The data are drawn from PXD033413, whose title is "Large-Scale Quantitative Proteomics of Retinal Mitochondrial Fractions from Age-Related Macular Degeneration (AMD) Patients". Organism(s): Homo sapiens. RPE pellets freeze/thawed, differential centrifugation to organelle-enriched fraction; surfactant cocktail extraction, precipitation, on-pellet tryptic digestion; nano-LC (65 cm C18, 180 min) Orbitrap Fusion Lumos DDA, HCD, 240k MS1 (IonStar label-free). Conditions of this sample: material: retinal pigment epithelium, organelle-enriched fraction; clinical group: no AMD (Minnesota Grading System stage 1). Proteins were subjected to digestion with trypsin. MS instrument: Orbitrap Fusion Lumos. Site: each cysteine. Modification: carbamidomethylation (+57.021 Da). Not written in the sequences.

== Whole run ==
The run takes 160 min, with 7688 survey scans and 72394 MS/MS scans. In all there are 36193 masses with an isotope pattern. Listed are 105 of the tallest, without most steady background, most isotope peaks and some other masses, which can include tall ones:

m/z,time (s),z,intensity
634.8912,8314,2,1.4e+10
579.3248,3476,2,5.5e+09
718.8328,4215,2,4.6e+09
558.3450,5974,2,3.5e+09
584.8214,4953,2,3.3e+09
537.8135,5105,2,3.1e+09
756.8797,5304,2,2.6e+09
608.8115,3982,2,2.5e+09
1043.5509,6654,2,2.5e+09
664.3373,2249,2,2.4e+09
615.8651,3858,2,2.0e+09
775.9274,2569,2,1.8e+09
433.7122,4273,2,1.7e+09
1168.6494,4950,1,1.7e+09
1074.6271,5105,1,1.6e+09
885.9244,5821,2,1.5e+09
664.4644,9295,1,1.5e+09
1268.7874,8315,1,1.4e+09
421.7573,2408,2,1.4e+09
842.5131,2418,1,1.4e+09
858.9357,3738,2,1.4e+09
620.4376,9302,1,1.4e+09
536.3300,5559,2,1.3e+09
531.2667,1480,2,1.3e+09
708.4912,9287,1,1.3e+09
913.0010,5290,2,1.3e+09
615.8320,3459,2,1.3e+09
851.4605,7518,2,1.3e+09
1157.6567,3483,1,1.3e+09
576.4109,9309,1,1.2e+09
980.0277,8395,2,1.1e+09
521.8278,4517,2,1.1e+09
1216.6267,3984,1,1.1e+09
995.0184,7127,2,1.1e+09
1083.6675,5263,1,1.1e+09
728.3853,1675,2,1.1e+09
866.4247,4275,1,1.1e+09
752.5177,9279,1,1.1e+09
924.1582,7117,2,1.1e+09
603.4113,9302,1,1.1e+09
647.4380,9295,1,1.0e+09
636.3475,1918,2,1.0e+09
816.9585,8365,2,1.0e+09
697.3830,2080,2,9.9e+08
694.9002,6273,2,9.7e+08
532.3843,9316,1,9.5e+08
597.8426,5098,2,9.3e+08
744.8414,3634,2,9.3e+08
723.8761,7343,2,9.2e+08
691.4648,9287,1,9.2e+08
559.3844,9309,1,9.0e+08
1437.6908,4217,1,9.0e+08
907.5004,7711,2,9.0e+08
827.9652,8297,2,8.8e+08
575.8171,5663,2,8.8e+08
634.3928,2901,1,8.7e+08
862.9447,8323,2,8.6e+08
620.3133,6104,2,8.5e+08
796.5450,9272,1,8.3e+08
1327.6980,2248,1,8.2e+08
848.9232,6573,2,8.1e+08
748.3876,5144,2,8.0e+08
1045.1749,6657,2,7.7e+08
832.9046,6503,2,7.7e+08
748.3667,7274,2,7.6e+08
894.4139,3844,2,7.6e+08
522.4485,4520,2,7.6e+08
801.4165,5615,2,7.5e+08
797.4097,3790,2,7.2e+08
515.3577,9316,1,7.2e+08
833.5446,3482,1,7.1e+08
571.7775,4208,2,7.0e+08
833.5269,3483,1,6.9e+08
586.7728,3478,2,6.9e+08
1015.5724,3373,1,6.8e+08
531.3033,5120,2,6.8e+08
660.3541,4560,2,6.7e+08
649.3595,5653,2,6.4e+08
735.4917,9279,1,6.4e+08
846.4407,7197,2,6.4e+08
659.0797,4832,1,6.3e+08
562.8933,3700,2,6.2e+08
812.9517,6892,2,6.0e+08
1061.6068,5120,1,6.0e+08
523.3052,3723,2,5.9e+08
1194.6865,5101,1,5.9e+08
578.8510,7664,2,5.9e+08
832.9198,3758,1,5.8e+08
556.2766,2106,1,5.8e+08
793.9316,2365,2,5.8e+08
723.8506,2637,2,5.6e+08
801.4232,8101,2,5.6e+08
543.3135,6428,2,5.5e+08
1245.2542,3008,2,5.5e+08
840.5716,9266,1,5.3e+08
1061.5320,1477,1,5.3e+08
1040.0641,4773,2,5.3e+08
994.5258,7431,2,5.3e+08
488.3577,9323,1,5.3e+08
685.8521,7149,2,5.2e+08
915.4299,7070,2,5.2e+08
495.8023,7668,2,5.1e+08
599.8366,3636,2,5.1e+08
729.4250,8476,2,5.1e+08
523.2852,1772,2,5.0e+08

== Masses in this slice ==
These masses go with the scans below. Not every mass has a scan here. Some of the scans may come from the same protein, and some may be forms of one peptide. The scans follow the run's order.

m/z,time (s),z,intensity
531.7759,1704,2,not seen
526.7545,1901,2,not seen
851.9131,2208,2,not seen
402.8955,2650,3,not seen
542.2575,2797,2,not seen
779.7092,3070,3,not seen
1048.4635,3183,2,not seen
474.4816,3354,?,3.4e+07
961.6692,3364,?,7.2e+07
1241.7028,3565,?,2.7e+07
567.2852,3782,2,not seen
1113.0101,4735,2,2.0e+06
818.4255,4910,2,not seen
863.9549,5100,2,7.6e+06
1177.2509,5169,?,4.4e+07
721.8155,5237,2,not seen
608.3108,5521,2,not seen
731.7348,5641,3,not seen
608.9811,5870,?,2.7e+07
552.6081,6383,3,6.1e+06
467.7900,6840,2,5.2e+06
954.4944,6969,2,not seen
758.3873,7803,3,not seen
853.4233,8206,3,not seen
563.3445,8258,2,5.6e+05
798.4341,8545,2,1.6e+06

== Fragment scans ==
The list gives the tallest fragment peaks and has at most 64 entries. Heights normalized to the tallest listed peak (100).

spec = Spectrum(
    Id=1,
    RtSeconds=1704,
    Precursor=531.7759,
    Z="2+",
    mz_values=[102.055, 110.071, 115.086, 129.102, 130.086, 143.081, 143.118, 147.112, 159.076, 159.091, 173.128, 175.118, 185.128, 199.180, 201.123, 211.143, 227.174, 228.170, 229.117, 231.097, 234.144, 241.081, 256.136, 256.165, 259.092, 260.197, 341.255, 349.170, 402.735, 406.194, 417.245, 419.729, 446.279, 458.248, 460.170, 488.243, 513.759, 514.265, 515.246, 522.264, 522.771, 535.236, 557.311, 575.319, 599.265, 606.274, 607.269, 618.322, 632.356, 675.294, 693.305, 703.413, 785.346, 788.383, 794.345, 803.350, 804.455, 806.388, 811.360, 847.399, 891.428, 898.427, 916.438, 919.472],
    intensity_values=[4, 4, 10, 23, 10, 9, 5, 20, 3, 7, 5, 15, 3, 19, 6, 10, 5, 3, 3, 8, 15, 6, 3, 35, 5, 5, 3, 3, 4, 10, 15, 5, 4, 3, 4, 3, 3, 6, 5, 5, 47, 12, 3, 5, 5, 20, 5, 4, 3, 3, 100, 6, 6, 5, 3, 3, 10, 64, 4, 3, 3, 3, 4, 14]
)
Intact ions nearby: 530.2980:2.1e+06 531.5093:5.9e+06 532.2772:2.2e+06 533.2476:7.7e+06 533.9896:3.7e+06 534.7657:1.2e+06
Peak identities:
102.055	a(1)
129.102	y(1)-H2O
130.086	y(1)-NH3
147.112	y(1)
159.091	imm W
231.097	a(2)
241.081	b(2)-H2O
259.092	b(2)
260.197	y(2)
402.735	y(6)++
446.279	y(3)
458.248	y(7)-H2O++
488.243	b(4)
522.771	precursor-H2O++
557.311	y(4)-H2O
575.319	y(4)
599.265	b(5)-H2O
703.413	y(5)
785.346	b(6)-H2O
803.350	b(6)
804.455	y(6)
898.427	b(7)-H2O
916.438	b(7)
Interpretation: EETKEWLK - near certain
Protein: Anoctamin-10 (ANO10, Q9NW15)
Likely interfering peptide: AAIISAEGDSK/2 at m/z 531.28, with b(2) 143.081, y(2) 234.144, b(3) 256.165, y(3) 349.170, y(4) 406.194, y(5) 535.236, y(6) 606.274, y(7) 693.305, y(8) 806.388, y(9) 919.472

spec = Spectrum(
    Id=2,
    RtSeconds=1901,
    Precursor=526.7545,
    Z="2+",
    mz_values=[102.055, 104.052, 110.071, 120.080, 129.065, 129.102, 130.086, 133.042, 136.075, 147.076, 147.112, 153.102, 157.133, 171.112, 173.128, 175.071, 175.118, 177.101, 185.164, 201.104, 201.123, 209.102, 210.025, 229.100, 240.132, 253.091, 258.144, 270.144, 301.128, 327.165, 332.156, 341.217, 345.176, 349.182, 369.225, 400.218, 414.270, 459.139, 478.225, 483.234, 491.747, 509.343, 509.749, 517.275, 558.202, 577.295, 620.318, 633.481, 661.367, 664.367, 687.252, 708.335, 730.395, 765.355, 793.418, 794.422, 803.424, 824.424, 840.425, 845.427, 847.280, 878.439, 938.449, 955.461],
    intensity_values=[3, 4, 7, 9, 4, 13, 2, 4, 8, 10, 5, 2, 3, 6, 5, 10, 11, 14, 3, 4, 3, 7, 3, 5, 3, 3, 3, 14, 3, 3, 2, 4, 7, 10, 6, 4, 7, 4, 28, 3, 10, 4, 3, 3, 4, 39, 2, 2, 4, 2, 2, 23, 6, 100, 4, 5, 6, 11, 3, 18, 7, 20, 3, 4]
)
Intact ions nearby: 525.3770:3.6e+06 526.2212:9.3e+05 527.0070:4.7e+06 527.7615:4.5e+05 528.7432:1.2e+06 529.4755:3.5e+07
Peak identities:
102.055	imm E
104.052	imm M
147.076	a(2)
171.112	int. LG
173.128	int. SL-CO
175.071	b(2)
175.118	y(1)
201.123	int. SL
240.132	int. SLG-H2O
258.144	int. SLG
270.144	b(3)-H2O
327.165	b(4)-H2O
332.156	y(3)-NH3
345.176	b(4)
349.182	y(3)
478.225	y(4)
483.234	y(9)++
577.295	y(5)
708.335	y(6)
765.355	y(7)
878.439	y(8)
Interpretation: SSLGMVESSR - near certain
Protein: GATOR2 complex protein MIOS (MIOS, Q9NXC5)

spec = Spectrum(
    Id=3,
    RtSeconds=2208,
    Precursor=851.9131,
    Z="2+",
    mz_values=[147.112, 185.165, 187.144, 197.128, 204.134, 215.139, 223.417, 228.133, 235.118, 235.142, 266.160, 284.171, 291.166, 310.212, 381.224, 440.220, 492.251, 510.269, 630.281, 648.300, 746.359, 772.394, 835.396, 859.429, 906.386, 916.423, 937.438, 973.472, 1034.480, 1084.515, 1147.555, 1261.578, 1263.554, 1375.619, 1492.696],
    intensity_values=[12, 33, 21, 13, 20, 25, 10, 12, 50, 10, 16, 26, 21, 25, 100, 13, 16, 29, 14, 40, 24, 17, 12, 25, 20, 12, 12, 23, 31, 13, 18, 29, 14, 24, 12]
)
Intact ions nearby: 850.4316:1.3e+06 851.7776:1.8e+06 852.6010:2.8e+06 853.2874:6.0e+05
Peak identities:
147.112	y(1)
187.144	a(2)
197.128	b(2)-H2O
215.139	b(2)
228.133	int. LN
235.118	int. PH
266.160	y(2)-H2O
284.171	y(2)
310.212	b(3)-H2O
381.224	y(3)
492.251	y(4)-H2O
510.269	y(4)
772.394	y(6)
859.429	y(7)
973.472	y(8)
1084.515	y(9)-NH3
1261.578	y(10)
1375.619	y(11)
Interpretation: LTLNCQNSYVEPHK - near certain
Protein: Maspardin (SPG21, Q9NZD8)
Likely interfering peptide: LVTENLKEEPMESGK/2 at m/z 852.43, with y(2) 204.134, y(3) 291.166, y(6) 648.300, y(8) 906.386, y(9) 1034.480

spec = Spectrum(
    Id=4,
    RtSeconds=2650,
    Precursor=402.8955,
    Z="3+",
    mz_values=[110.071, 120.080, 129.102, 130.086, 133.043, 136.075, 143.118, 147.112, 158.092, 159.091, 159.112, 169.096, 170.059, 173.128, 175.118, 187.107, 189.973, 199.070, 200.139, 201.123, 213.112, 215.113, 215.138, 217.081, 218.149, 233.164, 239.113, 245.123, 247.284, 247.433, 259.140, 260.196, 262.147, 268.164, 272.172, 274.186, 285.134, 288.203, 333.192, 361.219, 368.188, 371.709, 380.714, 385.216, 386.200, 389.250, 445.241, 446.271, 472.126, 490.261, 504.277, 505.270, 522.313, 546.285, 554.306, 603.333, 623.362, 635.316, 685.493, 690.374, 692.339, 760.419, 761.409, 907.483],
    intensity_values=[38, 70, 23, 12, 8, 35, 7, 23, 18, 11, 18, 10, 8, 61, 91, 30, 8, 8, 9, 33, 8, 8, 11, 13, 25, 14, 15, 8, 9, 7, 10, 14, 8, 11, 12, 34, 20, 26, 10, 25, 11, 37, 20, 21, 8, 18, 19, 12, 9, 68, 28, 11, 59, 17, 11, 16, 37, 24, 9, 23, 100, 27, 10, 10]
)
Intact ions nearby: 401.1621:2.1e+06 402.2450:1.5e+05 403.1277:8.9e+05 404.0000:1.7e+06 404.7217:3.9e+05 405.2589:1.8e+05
Peak identities:
110.071	imm H
120.080	imm F
158.092	y(1)-NH3
159.112	a(2)
169.096	b(2)-H2O
175.118	y(1)
187.107	b(2)
288.203	y(2)
371.709	y(6)-H2O++
380.714	y(6)++
445.241	y(7)-H2O++
522.313	y(4)
554.306	y(9)++
623.362	y(5)
760.419	y(6)
907.483	y(7)
Interpretation: VSLFHTPHLR - near certain
Protein: CDP-diacylglycerol--glycerol-3-phosphate 3-phosphatidyltransferase, mitochondrial (PGS1, Q32NB8)

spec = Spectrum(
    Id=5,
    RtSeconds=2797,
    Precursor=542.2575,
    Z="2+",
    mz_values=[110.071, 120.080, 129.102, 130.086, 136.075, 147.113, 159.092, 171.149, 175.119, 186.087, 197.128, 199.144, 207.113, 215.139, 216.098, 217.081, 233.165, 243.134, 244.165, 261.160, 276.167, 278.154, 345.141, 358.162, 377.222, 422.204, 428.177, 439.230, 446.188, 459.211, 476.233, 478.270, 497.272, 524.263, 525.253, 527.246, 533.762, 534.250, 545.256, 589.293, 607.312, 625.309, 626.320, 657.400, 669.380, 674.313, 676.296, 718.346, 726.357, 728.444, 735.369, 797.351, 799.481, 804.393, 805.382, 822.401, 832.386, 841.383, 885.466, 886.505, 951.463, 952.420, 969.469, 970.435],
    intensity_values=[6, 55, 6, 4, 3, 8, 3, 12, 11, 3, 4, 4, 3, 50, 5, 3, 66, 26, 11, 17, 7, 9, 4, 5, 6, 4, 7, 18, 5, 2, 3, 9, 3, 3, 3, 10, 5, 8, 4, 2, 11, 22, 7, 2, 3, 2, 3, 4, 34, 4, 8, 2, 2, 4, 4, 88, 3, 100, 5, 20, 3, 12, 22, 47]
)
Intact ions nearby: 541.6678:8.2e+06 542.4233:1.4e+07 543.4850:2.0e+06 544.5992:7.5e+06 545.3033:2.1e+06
Peak identities:
136.075	imm Y
159.092	imm W
175.119	y(1)
215.139	a(2)
217.081	int. DT
243.134	b(2)
276.167	y(2)
358.162	b(3)
422.204	y(3)-NH3
439.230	y(3)
459.211	b(4)
625.309	y(4)
726.357	y(5)
841.383	y(6)
952.420	y(7)-H2O
970.435	y(7)
Interpretation: LEDTWYTR - near certain
Protein: Anoctamin-10 (ANO10, Q9NW15)
Likely interfering peptide: LFSQETVMK/2 at m/z 541.78, with y(1) 147.113, b(2) 261.160, y(2) 278.154, y(3) 377.222, y(4) 478.270, y(5) 607.312, y(6) 735.369, y(7) 822.401, y(8) 969.469

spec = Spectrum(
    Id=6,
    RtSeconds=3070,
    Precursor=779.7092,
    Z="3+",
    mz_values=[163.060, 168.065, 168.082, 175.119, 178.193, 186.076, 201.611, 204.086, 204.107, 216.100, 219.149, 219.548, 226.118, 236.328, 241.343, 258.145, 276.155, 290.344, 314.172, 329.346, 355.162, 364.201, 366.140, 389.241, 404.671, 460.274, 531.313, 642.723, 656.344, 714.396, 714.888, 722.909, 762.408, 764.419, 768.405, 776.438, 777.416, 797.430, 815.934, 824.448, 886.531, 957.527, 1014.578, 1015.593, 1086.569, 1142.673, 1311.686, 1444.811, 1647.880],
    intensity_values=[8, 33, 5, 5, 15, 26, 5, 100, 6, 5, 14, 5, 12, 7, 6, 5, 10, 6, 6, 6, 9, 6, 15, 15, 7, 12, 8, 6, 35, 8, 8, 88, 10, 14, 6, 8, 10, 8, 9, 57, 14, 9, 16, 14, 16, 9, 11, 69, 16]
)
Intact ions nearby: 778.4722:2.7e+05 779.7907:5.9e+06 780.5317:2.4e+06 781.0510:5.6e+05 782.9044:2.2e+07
Peak identities:
168.065	HexNAc-2H2O oxonium
186.076	HexNAc-H2O oxonium
204.086	HexNAc oxonium
258.145	y(2)-H2O
276.155	y(2)
314.172	int. ALE
366.140	HexHexNAc oxonium
389.241	y(3)
460.274	y(4)
531.313	y(5)
722.909	Y0++
824.448	Y1++
886.531	y(8)
1014.578	y(9)
1142.673	y(10)
1444.811	Y0
1647.880	Y1
Interpretation: N[+892.3172]STKQEILAALEK - very likely
Protein: Prosaposin (PSAP, P07602)

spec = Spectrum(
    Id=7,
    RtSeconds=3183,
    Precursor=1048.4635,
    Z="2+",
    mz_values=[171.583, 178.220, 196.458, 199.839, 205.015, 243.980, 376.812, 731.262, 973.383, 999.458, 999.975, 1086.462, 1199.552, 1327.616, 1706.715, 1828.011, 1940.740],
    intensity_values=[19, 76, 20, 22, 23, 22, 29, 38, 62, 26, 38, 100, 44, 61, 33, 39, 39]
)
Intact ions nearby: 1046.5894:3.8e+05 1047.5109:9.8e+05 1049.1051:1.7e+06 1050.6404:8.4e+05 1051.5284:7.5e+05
Peak identities: nothing assigned
Interpretation: no reliable match

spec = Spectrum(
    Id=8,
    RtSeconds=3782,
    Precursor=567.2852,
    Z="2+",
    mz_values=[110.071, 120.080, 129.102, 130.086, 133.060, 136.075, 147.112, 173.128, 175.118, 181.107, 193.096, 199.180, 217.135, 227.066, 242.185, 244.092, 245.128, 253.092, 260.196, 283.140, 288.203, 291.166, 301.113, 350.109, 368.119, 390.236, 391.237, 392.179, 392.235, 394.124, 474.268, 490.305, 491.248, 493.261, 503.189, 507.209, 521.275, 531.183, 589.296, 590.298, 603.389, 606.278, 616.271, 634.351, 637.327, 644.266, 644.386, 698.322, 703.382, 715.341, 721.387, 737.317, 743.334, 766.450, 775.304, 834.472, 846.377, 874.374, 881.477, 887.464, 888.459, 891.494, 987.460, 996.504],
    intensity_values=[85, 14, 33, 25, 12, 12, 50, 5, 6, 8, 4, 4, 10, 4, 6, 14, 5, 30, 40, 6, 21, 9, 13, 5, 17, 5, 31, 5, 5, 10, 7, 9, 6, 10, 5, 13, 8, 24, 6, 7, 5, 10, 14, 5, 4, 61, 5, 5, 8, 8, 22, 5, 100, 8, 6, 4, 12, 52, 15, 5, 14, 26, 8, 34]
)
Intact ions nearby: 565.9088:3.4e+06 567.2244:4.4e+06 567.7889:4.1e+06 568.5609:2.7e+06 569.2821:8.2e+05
Peak identities:
110.071	imm H
129.102	y(1)-H2O
130.086	y(1)-NH3
136.075	imm Y
147.112	y(1)
242.185	y(2)-H2O
253.092	b(2)
260.196	y(2)
350.109	b(3)-H2O
368.119	b(3)
391.237	y(3)
392.179	int. DYL
394.124	int. DDY
490.305	y(4)
491.248	int. DYLV
503.189	a(4)
507.209	int. DDYL
531.183	b(4)
603.389	y(5)
616.271	a(5)
644.266	b(5)
715.341	a(6)
743.334	b(6)
766.450	y(6)
846.377	a(7)
874.374	b(7)
881.477	y(7)
987.460	b(8)
996.504	y(8)
Interpretation: HDDYLVMLK - near certain
Protein: RNA transcription, translation and transport factor protein (RTRAF, Q9Y224)
Likely interfering peptide: DQGLSIMVSGK/2 at m/z 567.79, with b(2) 244.092, y(3) 291.166, b(3) 301.113, y(4) 390.236, y(5) 521.275, y(7) 721.387, y(8) 834.472, y(9) 891.494

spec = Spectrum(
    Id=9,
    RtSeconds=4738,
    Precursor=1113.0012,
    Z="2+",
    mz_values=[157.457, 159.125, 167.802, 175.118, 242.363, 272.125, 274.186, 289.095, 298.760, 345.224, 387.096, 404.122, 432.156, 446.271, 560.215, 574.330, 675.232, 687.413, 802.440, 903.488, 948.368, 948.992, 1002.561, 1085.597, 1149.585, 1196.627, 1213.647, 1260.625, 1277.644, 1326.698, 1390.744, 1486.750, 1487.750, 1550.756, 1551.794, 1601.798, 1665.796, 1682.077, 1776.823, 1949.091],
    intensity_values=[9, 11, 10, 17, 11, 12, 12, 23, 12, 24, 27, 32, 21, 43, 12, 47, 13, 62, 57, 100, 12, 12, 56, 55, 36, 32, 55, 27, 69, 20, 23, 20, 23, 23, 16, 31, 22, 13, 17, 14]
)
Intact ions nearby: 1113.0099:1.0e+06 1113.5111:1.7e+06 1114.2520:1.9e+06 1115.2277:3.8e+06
Peak identities:
175.118	y(1)
272.125	b(3)
274.186	y(2)
289.095	int. CQ
345.224	y(3)
404.122	int. CQD
432.156	b(4)
446.271	y(4)
560.215	b(5)
574.330	y(5)
675.232	b(6)
687.413	y(6)
802.440	y(7)
903.488	y(8)
948.368	b(8)
1002.561	y(9)
1085.597	y(10)-CH4SO
1149.585	y(10)
1213.647	y(11)-CH4SO
1260.625	y(11)-NH3
1277.644	y(11)
1390.744	y(12)
1550.756	y(13)
1601.798	y(14)-CH4SO
1665.796	y(14)
1776.823	y(15)-NH3
Interpretation: GDVCQDCIQM[+15.9949]VTDIQTAVR - near certain
Protein: Prosaposin (PSAP, P07602)

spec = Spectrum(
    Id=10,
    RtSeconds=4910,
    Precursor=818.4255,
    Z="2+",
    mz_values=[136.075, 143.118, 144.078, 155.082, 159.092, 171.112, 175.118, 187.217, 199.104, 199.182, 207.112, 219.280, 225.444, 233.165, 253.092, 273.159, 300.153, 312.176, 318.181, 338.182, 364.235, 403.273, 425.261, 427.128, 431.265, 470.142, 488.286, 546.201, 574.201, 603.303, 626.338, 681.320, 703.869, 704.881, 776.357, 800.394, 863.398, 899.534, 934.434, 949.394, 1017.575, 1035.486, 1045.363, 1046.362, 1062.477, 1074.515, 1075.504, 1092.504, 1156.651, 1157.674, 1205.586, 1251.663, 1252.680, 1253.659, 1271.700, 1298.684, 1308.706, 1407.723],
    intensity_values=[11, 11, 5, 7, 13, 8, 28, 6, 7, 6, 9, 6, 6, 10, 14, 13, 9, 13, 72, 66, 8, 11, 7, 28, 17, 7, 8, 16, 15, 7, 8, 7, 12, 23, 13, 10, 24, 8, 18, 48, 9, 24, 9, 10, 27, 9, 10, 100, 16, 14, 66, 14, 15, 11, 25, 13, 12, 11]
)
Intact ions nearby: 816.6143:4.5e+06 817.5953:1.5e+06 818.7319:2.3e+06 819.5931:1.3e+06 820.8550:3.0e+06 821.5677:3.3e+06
Peak identities:
136.075	imm Y
143.118	a(2)
171.112	b(2)
175.118	y(1)
318.181	b(3)
338.182	y(2)
403.273	a(4)
431.265	b(4)
603.303	y(11)++
863.398	y(7)
934.434	y(8)
1035.486	y(9)
1092.504	y(10)
1205.586	y(11)
1298.684	b(13)
Interpretation: GLFILGTASHSVDYR - near certain
Protein: FAD-dependent oxidoreductase domain-containing protein 2 (FOXRED2, Q8IWF2)

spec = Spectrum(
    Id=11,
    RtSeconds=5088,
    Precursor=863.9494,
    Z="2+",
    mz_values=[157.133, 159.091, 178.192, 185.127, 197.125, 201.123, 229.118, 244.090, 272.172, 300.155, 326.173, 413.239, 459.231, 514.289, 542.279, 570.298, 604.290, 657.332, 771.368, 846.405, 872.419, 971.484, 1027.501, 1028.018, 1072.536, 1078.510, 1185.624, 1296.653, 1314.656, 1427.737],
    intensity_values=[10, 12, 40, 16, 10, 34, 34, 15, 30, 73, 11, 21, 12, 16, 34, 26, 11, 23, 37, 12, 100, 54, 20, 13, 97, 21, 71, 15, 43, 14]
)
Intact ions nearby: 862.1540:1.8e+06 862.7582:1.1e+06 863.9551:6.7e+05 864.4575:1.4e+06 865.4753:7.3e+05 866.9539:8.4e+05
Peak identities:
157.133	int. IA-CO
185.127	int. IA
201.123	a(2)
229.118	b(2)
272.172	y(2)
300.155	b(3)
413.239	b(4)
514.289	a(5)
542.279	b(5)
570.298	y(5)
657.332	y(6)
771.368	y(7)
872.419	y(8)
971.484	y(9)
1072.536	y(10)
1185.624	y(11)
1296.653	y(12)-H2O
1314.656	y(12)
1427.737	y(13)
Interpretation: DIALEITVTNSPSNPR - near certain
Protein: Integrin alpha-6 (ITGA6, P23229)

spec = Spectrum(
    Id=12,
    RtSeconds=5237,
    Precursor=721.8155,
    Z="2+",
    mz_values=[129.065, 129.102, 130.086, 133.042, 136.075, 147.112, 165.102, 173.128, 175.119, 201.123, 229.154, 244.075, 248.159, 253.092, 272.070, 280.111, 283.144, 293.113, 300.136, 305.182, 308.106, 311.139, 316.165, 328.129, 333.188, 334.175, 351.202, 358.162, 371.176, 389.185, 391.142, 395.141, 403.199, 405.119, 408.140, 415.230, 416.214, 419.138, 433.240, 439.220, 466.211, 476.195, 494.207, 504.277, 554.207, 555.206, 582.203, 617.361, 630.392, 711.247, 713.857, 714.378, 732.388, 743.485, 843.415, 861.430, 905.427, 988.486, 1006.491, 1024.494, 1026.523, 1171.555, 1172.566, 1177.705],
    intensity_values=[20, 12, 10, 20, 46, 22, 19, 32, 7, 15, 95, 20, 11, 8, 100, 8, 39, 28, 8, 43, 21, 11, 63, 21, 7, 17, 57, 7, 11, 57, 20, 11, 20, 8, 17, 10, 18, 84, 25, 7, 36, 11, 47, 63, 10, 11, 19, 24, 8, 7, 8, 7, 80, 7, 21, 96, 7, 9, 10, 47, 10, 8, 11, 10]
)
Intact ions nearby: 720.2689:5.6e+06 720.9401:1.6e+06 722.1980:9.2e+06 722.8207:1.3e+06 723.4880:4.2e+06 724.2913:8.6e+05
Peak identities:
129.102	y(1)-H2O
130.086	y(1)-NH3
133.042	imm C(cam)
136.075	imm Y
147.112	y(1)
244.075	a(2)
248.159	y(2)
272.070	b(2)
280.111	int. CF-CO
283.144	int. FY-CO
293.113	int. YE
305.182	y(3)
308.106	int. CF
311.139	int. FY
358.162	int. EDI
391.142	a(3)
408.140	int. YED
415.230	y(4)-H2O
416.214	y(4)-NH3
419.138	b(3)
433.240	y(4)
504.277	y(5)
554.207	a(4)
555.206	int. FYED
582.203	b(4)
617.361	y(6)
711.247	b(5)
714.378	y(7)-H2O
732.388	y(7)
843.415	y(8)-H2O
861.430	y(8)
1006.491	y(9)-H2O
1024.494	y(9)
1171.555	y(10)
1172.566	y(10) 13C
Interpretation: [-17.0265]-QCFYEDIAQGTK - near certain
Protein: Transmembrane emp24 domain-containing protein 7 (TMED7, Q9Y3B3) (or a close relative)

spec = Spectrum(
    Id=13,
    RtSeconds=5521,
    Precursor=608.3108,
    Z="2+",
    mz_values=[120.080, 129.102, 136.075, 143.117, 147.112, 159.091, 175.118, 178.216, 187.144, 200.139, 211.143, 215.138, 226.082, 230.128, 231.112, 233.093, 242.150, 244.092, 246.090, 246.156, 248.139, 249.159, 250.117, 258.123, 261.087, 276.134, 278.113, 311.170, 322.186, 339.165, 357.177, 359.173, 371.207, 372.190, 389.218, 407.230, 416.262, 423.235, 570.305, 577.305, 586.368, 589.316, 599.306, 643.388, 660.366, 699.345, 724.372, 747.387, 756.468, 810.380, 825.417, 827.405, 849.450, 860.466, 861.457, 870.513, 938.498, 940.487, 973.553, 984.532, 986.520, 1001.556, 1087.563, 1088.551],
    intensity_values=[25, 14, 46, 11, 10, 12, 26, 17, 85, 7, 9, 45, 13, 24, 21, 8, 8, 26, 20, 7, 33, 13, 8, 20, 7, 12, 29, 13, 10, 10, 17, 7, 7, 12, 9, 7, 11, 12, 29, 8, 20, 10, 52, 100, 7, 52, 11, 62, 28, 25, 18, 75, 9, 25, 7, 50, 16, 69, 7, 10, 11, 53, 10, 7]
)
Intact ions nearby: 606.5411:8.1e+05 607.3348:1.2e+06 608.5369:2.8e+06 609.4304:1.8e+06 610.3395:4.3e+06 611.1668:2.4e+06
Peak identities:
120.080	imm F
175.118	y(1)
248.139	a(2)
258.123	b(2)-H2O
276.134	b(2)
322.186	y(2)
371.207	b(3)-H2O
372.190	b(3)-NH3
389.218	b(3)
423.235	y(3)
570.305	y(4)
599.306	precursor-H2O++
699.345	y(5)
810.380	y(6)-NH3
827.405	y(6)
940.487	y(7)
1087.563	y(8)
Interpretation: QFIQEFTFR - near certain
Protein: Trafficking protein particle complex subunit 8 (TRAPPC8, Q9Y2L5)
Likely interfering peptide: TLMNLGGLAVAR/2 at m/z 608.35, with b(2) 215.138, y(2) 246.156, y(4) 416.262, y(6) 586.368, y(7) 643.388, y(8) 756.468, y(9) 870.513, y(10) 1001.556

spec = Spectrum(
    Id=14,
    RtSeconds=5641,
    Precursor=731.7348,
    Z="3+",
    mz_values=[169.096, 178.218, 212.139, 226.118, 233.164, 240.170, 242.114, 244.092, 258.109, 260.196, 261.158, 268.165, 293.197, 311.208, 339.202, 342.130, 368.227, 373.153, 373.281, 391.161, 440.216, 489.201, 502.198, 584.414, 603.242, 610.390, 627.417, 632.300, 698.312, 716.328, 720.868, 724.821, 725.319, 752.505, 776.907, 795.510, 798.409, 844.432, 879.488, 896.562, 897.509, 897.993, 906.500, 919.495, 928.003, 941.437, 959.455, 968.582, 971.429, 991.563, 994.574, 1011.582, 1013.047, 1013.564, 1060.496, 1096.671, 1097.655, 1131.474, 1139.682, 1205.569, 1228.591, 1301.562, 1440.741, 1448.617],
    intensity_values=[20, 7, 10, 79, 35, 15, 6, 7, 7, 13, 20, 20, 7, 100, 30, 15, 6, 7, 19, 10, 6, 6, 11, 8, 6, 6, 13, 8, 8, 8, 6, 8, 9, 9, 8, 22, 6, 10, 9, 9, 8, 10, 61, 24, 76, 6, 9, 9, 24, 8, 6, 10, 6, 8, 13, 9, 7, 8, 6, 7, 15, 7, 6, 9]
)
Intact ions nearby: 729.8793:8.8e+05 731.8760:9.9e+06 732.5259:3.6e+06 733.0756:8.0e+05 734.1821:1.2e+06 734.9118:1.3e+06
Peak identities:
169.096	b(2)
226.118	b(3)
242.114	int. PSG
260.196	y(2)
268.165	int. PGI
311.208	a(4)
339.202	b(4)
368.227	int. PR[+0.9840]L
373.153	int. PSGM
373.281	y(3)
502.198	int. PSGME
603.242	int. PSGMET
610.390	y(5)-NH3
627.417	y(5)
795.510	y(7)
879.488	y(16)++
896.562	y(8)
919.495	y(17)-NH3++
928.003	y(17)++
941.437	b(10)
1011.582	y(9)
1013.047	y(19)++
1139.682	y(10)
Interpretation: APGIPSGMETLKDTPAPR[+0.9840]LLK - very likely
Protein: Sulfotransferase 1A1 (SULT1A1, P50225)

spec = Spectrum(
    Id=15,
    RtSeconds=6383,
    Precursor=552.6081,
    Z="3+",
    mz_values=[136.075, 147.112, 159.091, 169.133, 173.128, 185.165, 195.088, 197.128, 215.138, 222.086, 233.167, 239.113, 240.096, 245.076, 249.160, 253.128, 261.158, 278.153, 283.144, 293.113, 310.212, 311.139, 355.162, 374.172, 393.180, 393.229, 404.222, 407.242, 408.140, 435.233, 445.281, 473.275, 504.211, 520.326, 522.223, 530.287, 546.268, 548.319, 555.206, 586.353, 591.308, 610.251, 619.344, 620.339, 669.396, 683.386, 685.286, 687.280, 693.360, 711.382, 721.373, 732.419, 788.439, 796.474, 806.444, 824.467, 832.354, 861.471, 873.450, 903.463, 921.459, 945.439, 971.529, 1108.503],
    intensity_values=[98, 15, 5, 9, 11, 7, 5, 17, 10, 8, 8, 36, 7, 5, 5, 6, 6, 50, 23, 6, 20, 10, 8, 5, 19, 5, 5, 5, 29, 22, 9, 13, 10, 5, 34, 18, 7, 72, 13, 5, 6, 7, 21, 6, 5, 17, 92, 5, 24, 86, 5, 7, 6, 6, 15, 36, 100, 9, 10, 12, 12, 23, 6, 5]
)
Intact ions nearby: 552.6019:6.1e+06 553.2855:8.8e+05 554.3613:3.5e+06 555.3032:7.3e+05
Peak identities:
136.075	imm Y
147.112	y(1)
169.133	int. PV-CO
197.128	int. PV
239.113	b(2)
245.076	int. ED
261.158	int. LF
278.153	y(2)
283.144	int. FY-CO
293.113	int. YE
310.212	int. PVL
311.139	int. FY
393.180	y(3)
407.242	a(4)
408.140	int. YED
435.233	b(4)
473.275	int. PVLY
504.211	y(4)-H2O
520.326	a(5)
522.223	y(4)
548.319	b(5)
555.206	int. FYED
683.386	a(6)
685.286	y(5)
711.382	b(6)
796.474	a(7)
824.467	b(7)
832.354	y(6)
945.439	y(7)
971.529	b(8)
1108.503	y(8)
Interpretation: THPVLYLFYEDMK - near certain
Protein: Sulfotransferase 1A1 (SULT1A1, P50225) (or a close relative)

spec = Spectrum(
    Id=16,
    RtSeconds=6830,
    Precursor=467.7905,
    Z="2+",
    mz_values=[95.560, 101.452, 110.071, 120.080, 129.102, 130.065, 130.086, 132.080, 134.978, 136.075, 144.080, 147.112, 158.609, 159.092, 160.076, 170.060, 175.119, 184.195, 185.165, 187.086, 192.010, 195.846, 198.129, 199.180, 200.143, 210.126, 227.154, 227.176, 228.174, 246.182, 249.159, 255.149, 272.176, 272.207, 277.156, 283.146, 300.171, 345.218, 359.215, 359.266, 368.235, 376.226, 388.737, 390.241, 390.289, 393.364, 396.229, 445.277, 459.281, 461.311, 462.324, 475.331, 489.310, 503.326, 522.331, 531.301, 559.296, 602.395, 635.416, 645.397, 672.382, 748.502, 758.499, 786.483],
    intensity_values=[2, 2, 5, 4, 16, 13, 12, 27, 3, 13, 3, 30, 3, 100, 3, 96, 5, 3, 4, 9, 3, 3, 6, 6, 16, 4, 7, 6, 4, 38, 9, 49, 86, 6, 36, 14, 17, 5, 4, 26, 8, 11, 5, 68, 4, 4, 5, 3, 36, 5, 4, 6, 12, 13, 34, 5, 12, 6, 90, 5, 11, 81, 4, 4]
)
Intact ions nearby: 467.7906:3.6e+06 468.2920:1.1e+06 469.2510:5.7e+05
Peak identities:
129.102	y(1)-H2O
130.086	y(1)-NH3
136.075	imm Y
147.112	y(1)
159.092	imm W
199.180	int. LL-CO
227.176	int. LL
246.182	y(2)
249.159	int. LY-CO
272.176	a(2)
277.156	int. LY
300.171	b(2)
359.266	y(3)
376.226	int. YLV
390.241	int. LLY
459.281	precursor-NH3++
489.310	int. LYLV
503.326	int. LLYL
522.331	y(4)
635.416	y(5)
748.502	y(6)
Interpretation: WLLYLVK - near certain
Protein: Integrin alpha-6 (ITGA6, P23229)

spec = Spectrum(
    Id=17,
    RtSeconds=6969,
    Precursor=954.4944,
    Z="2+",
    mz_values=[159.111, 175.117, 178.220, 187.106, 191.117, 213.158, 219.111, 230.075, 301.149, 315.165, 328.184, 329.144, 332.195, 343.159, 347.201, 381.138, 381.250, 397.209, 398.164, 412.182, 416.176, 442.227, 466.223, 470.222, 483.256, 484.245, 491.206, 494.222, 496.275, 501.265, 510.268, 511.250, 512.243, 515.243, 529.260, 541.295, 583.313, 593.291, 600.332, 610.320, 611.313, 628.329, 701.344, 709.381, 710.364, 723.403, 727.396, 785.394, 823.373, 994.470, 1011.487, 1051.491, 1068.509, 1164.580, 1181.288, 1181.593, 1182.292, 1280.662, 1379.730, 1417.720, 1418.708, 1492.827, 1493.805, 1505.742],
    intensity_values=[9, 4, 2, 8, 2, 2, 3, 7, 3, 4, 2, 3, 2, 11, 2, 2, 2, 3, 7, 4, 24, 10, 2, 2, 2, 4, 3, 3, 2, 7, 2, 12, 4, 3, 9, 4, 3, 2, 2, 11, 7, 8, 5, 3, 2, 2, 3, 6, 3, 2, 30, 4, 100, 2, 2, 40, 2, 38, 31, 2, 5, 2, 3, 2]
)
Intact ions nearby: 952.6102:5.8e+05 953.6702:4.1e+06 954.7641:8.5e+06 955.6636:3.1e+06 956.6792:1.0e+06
Peak identities:
159.111	a(2)
175.117	y(1)
187.106	b(2)
213.158	int. IV
230.075	int. ND
301.149	b(3)
328.184	int. DIV
329.144	int. VND
343.159	int. NDI
347.201	y(3)
397.209	int. LGPE
398.164	b(4)-H2O
412.182	int. GPEQ
416.176	b(4)
442.227	int. VNDI
501.265	a(5)
510.268	y(4)
511.250	b(5)-H2O
529.260	b(5)
600.332	a(6)
610.320	b(6)-H2O
628.329	b(6)
709.381	b(7)-H2O
710.364	b(7)-NH3
727.396	b(7)
785.394	y(6)
994.470	y(8)-NH3
1011.487	y(8)
1051.491	y(9)-NH3
1068.509	y(9)
1181.593	y(10)
1280.662	y(11)
1379.730	y(12)
Interpretation: SVNDIVVLGPEQFYATR - near certain
Protein: Serum paraoxonase/lactonase 3 (PON3, Q15166)

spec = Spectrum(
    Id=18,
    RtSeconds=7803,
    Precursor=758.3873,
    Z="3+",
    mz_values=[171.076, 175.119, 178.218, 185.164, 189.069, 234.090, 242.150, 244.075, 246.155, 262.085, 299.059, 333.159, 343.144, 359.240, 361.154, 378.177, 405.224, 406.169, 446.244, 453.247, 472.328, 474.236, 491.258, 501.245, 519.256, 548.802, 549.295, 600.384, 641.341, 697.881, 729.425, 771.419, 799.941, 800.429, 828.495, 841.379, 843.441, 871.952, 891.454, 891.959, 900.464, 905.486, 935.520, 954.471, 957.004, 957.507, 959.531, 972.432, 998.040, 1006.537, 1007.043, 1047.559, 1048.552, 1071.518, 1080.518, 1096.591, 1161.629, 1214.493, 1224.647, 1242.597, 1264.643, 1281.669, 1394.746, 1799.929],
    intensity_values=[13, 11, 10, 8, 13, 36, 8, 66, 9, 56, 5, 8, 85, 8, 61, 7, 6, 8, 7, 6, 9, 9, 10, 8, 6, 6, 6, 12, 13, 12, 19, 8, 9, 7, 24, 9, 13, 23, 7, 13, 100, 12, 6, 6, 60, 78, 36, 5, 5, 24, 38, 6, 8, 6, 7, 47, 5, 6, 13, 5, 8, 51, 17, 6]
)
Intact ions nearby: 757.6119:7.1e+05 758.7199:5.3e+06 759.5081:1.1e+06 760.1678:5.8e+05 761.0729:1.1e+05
Peak identities:
175.119	y(1)
234.090	a(2)
242.150	int. QL
244.075	b(2)-H2O
246.155	y(2)
262.085	b(2)
333.159	a(3)
343.144	b(3)-H2O
359.240	y(3)
361.154	b(3)
446.244	a(4)
472.328	y(4)
474.236	b(4)
548.802	y(9)++
600.384	y(5)
641.341	y(11)++
697.881	y(12)++
729.425	y(6)
771.419	y(13)++
828.495	y(7)
843.441	y(15)++
871.952	y(16)++
891.454	y(17)-H2O++
891.959	y(17)-NH3++
900.464	y(17)++
957.004	y(18)++
957.507	y(18)++ 13C
959.531	y(8)
998.040	y(19)-NH3++
1006.537	y(19)++
1007.043	y(19)++ 13C
1048.552	y(20)-NH3++
1096.591	y(9)
1224.647	y(10)
1264.643	y(11)-NH3
1281.669	y(11)
1394.746	y(12)
1799.929	y(17)
Interpretation: CTVIGGSGFLGQHMVEQLLAR - near certain
Protein: Sterol-4-alpha-carboxylate 3-dehydrogenase, decarboxylating (NSDHL, Q15738)

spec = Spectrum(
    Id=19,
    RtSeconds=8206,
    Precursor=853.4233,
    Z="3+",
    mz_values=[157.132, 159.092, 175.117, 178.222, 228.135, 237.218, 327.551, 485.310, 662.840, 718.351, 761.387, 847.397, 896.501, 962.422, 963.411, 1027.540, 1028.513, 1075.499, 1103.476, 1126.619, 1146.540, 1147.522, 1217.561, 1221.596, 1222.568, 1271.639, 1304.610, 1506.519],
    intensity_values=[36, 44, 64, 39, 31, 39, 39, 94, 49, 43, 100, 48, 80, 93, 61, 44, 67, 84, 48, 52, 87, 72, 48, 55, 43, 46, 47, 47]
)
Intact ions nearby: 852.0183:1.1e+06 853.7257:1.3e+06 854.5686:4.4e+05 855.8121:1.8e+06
Peak identities:
175.117	y(1)
228.135	int. VQ
662.840	b(12)-NH3++
718.351	y(5)
847.397	y(6)
896.501	b(8)
962.422	y(7)
1027.540	b(9)
1075.499	y(8)
1126.619	b(10)
1146.540	y(9)
1217.561	y(10)
1304.610	y(11)
Interpretation: LIFSHAVQMVQSAALDEMFQHR - near certain
Protein: Serine/threonine-protein kinase ULK1 (ULK1, O75385)

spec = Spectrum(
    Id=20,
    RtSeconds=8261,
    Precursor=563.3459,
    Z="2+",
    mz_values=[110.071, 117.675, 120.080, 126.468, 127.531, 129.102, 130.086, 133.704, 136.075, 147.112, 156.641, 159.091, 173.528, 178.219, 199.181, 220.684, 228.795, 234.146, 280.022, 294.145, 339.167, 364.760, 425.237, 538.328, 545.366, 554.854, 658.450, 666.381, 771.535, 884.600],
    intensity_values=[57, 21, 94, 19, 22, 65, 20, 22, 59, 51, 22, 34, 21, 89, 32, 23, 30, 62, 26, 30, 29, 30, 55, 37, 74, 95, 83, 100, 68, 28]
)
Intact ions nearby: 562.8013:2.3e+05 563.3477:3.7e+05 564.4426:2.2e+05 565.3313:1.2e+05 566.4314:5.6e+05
Peak identities: nothing assigned
Interpretation: unassigned

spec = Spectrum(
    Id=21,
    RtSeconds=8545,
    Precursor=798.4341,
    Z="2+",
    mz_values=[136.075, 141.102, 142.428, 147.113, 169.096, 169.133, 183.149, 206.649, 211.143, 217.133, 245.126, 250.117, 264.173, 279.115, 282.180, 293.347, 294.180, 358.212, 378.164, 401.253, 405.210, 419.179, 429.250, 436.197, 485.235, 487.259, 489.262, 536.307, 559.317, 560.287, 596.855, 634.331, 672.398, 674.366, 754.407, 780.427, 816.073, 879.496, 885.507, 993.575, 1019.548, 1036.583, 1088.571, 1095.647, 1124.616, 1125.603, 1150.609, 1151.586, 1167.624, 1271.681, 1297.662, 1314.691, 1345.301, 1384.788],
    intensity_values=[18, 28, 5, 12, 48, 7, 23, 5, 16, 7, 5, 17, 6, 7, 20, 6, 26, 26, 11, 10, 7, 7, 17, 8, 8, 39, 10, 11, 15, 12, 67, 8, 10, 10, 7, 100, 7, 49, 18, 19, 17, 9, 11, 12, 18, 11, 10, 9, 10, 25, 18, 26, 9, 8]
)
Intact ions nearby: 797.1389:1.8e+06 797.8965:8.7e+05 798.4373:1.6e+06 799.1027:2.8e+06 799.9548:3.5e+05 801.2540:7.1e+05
Peak identities:
141.102	a(2)
147.113	y(1)
169.096	b(2)
183.149	int. PI-CO
211.143	int. PI
217.133	int. PF-CO
245.126	int. PF
264.173	b(3)-H2O
279.115	int. FM
282.180	b(3)
294.180	y(2)
358.212	int. PIF
401.253	a(4)
405.210	y(3)-H2O
429.250	b(4)
536.307	y(4)
560.287	b(5)
754.407	y(12)-NH3++
780.427	y(6)
879.496	y(7)
1019.548	y(8)-NH3
1036.583	y(8)
1167.624	y(9)
1297.662	y(10)-NH3
1314.691	y(10)
Interpretation: APIFMR[+0.9840]VPFLEFK - very likely
Protein: Sulfotransferase 1A1 (SULT1A1, P50225) (or a close relative)

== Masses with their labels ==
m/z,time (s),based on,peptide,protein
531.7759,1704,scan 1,EETKEWLK,ANO10
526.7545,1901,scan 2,SSLGMVESSR,MIOS
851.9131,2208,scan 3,LTLNCQNSYVEPHK,SPG21
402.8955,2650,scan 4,VSLFHTPHLR,PGS1
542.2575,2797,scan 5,LEDTWYTR,ANO10
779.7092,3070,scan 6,N[+892.3172]STKQEILAALEK,PSAP
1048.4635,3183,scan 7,not assigned,-
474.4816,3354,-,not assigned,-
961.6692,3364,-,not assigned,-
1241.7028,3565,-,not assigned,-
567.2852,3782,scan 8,HDDYLVMLK,RTRAF
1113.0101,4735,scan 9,GDVCQDCIQM[+15.9949]VTDIQTAVR,PSAP
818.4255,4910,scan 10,GLFILGTASHSVDYR,FOXRED2
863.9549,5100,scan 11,DIALEITVTNSPSNPR,ITGA6
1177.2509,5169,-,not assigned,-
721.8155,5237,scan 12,[-17.0265]-QCFYEDIAQGTK,TMED7 (or a close relative)
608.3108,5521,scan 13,QFIQEFTFR,TRAPPC8
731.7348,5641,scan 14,APGIPSGMETLKDTPAPR[+0.9840]LLK,SULT1A1
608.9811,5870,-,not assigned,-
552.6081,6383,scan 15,THPVLYLFYEDMK,SULT1A1 (or a close relative)
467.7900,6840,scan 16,WLLYLVK,ITGA6
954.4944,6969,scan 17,SVNDIVVLGPEQFYATR,PON3
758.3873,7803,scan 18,CTVIGGSGFLGQHMVEQLLAR,NSDHL
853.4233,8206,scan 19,LIFSHAVQMVQSAALDEMFQHR,ULK1
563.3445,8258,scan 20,not assigned,-
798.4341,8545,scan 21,APIFMR[+0.9840]VPFLEFK,SULT1A1 (or a close relative)

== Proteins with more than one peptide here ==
- Scans 1 and 5: 2 peptides of Anoctamin-10 (ANO10, Q9NW15). These scans cover residues 29-36 and 182-189 of its 660 residues.
- Scans 6 and 9: 2 peptides of Prosaposin (PSAP, P07602). These scans cover residues 195-213 and 426-438 of its 524 residues.
- Scans 11 and 16: 2 peptides of Integrin alpha-6 (ITGA6, P23229). These scans cover residues 710-725 and 903-909 of its 1130 residues.
- Scans 14, 15 and 21: 3 peptides of Sulfotransferase 1A1 (SULT1A1, P50225). These scans cover residues 73-106 and 185-197 of its 295 residues. 2 of the peptides could also come from a close relative.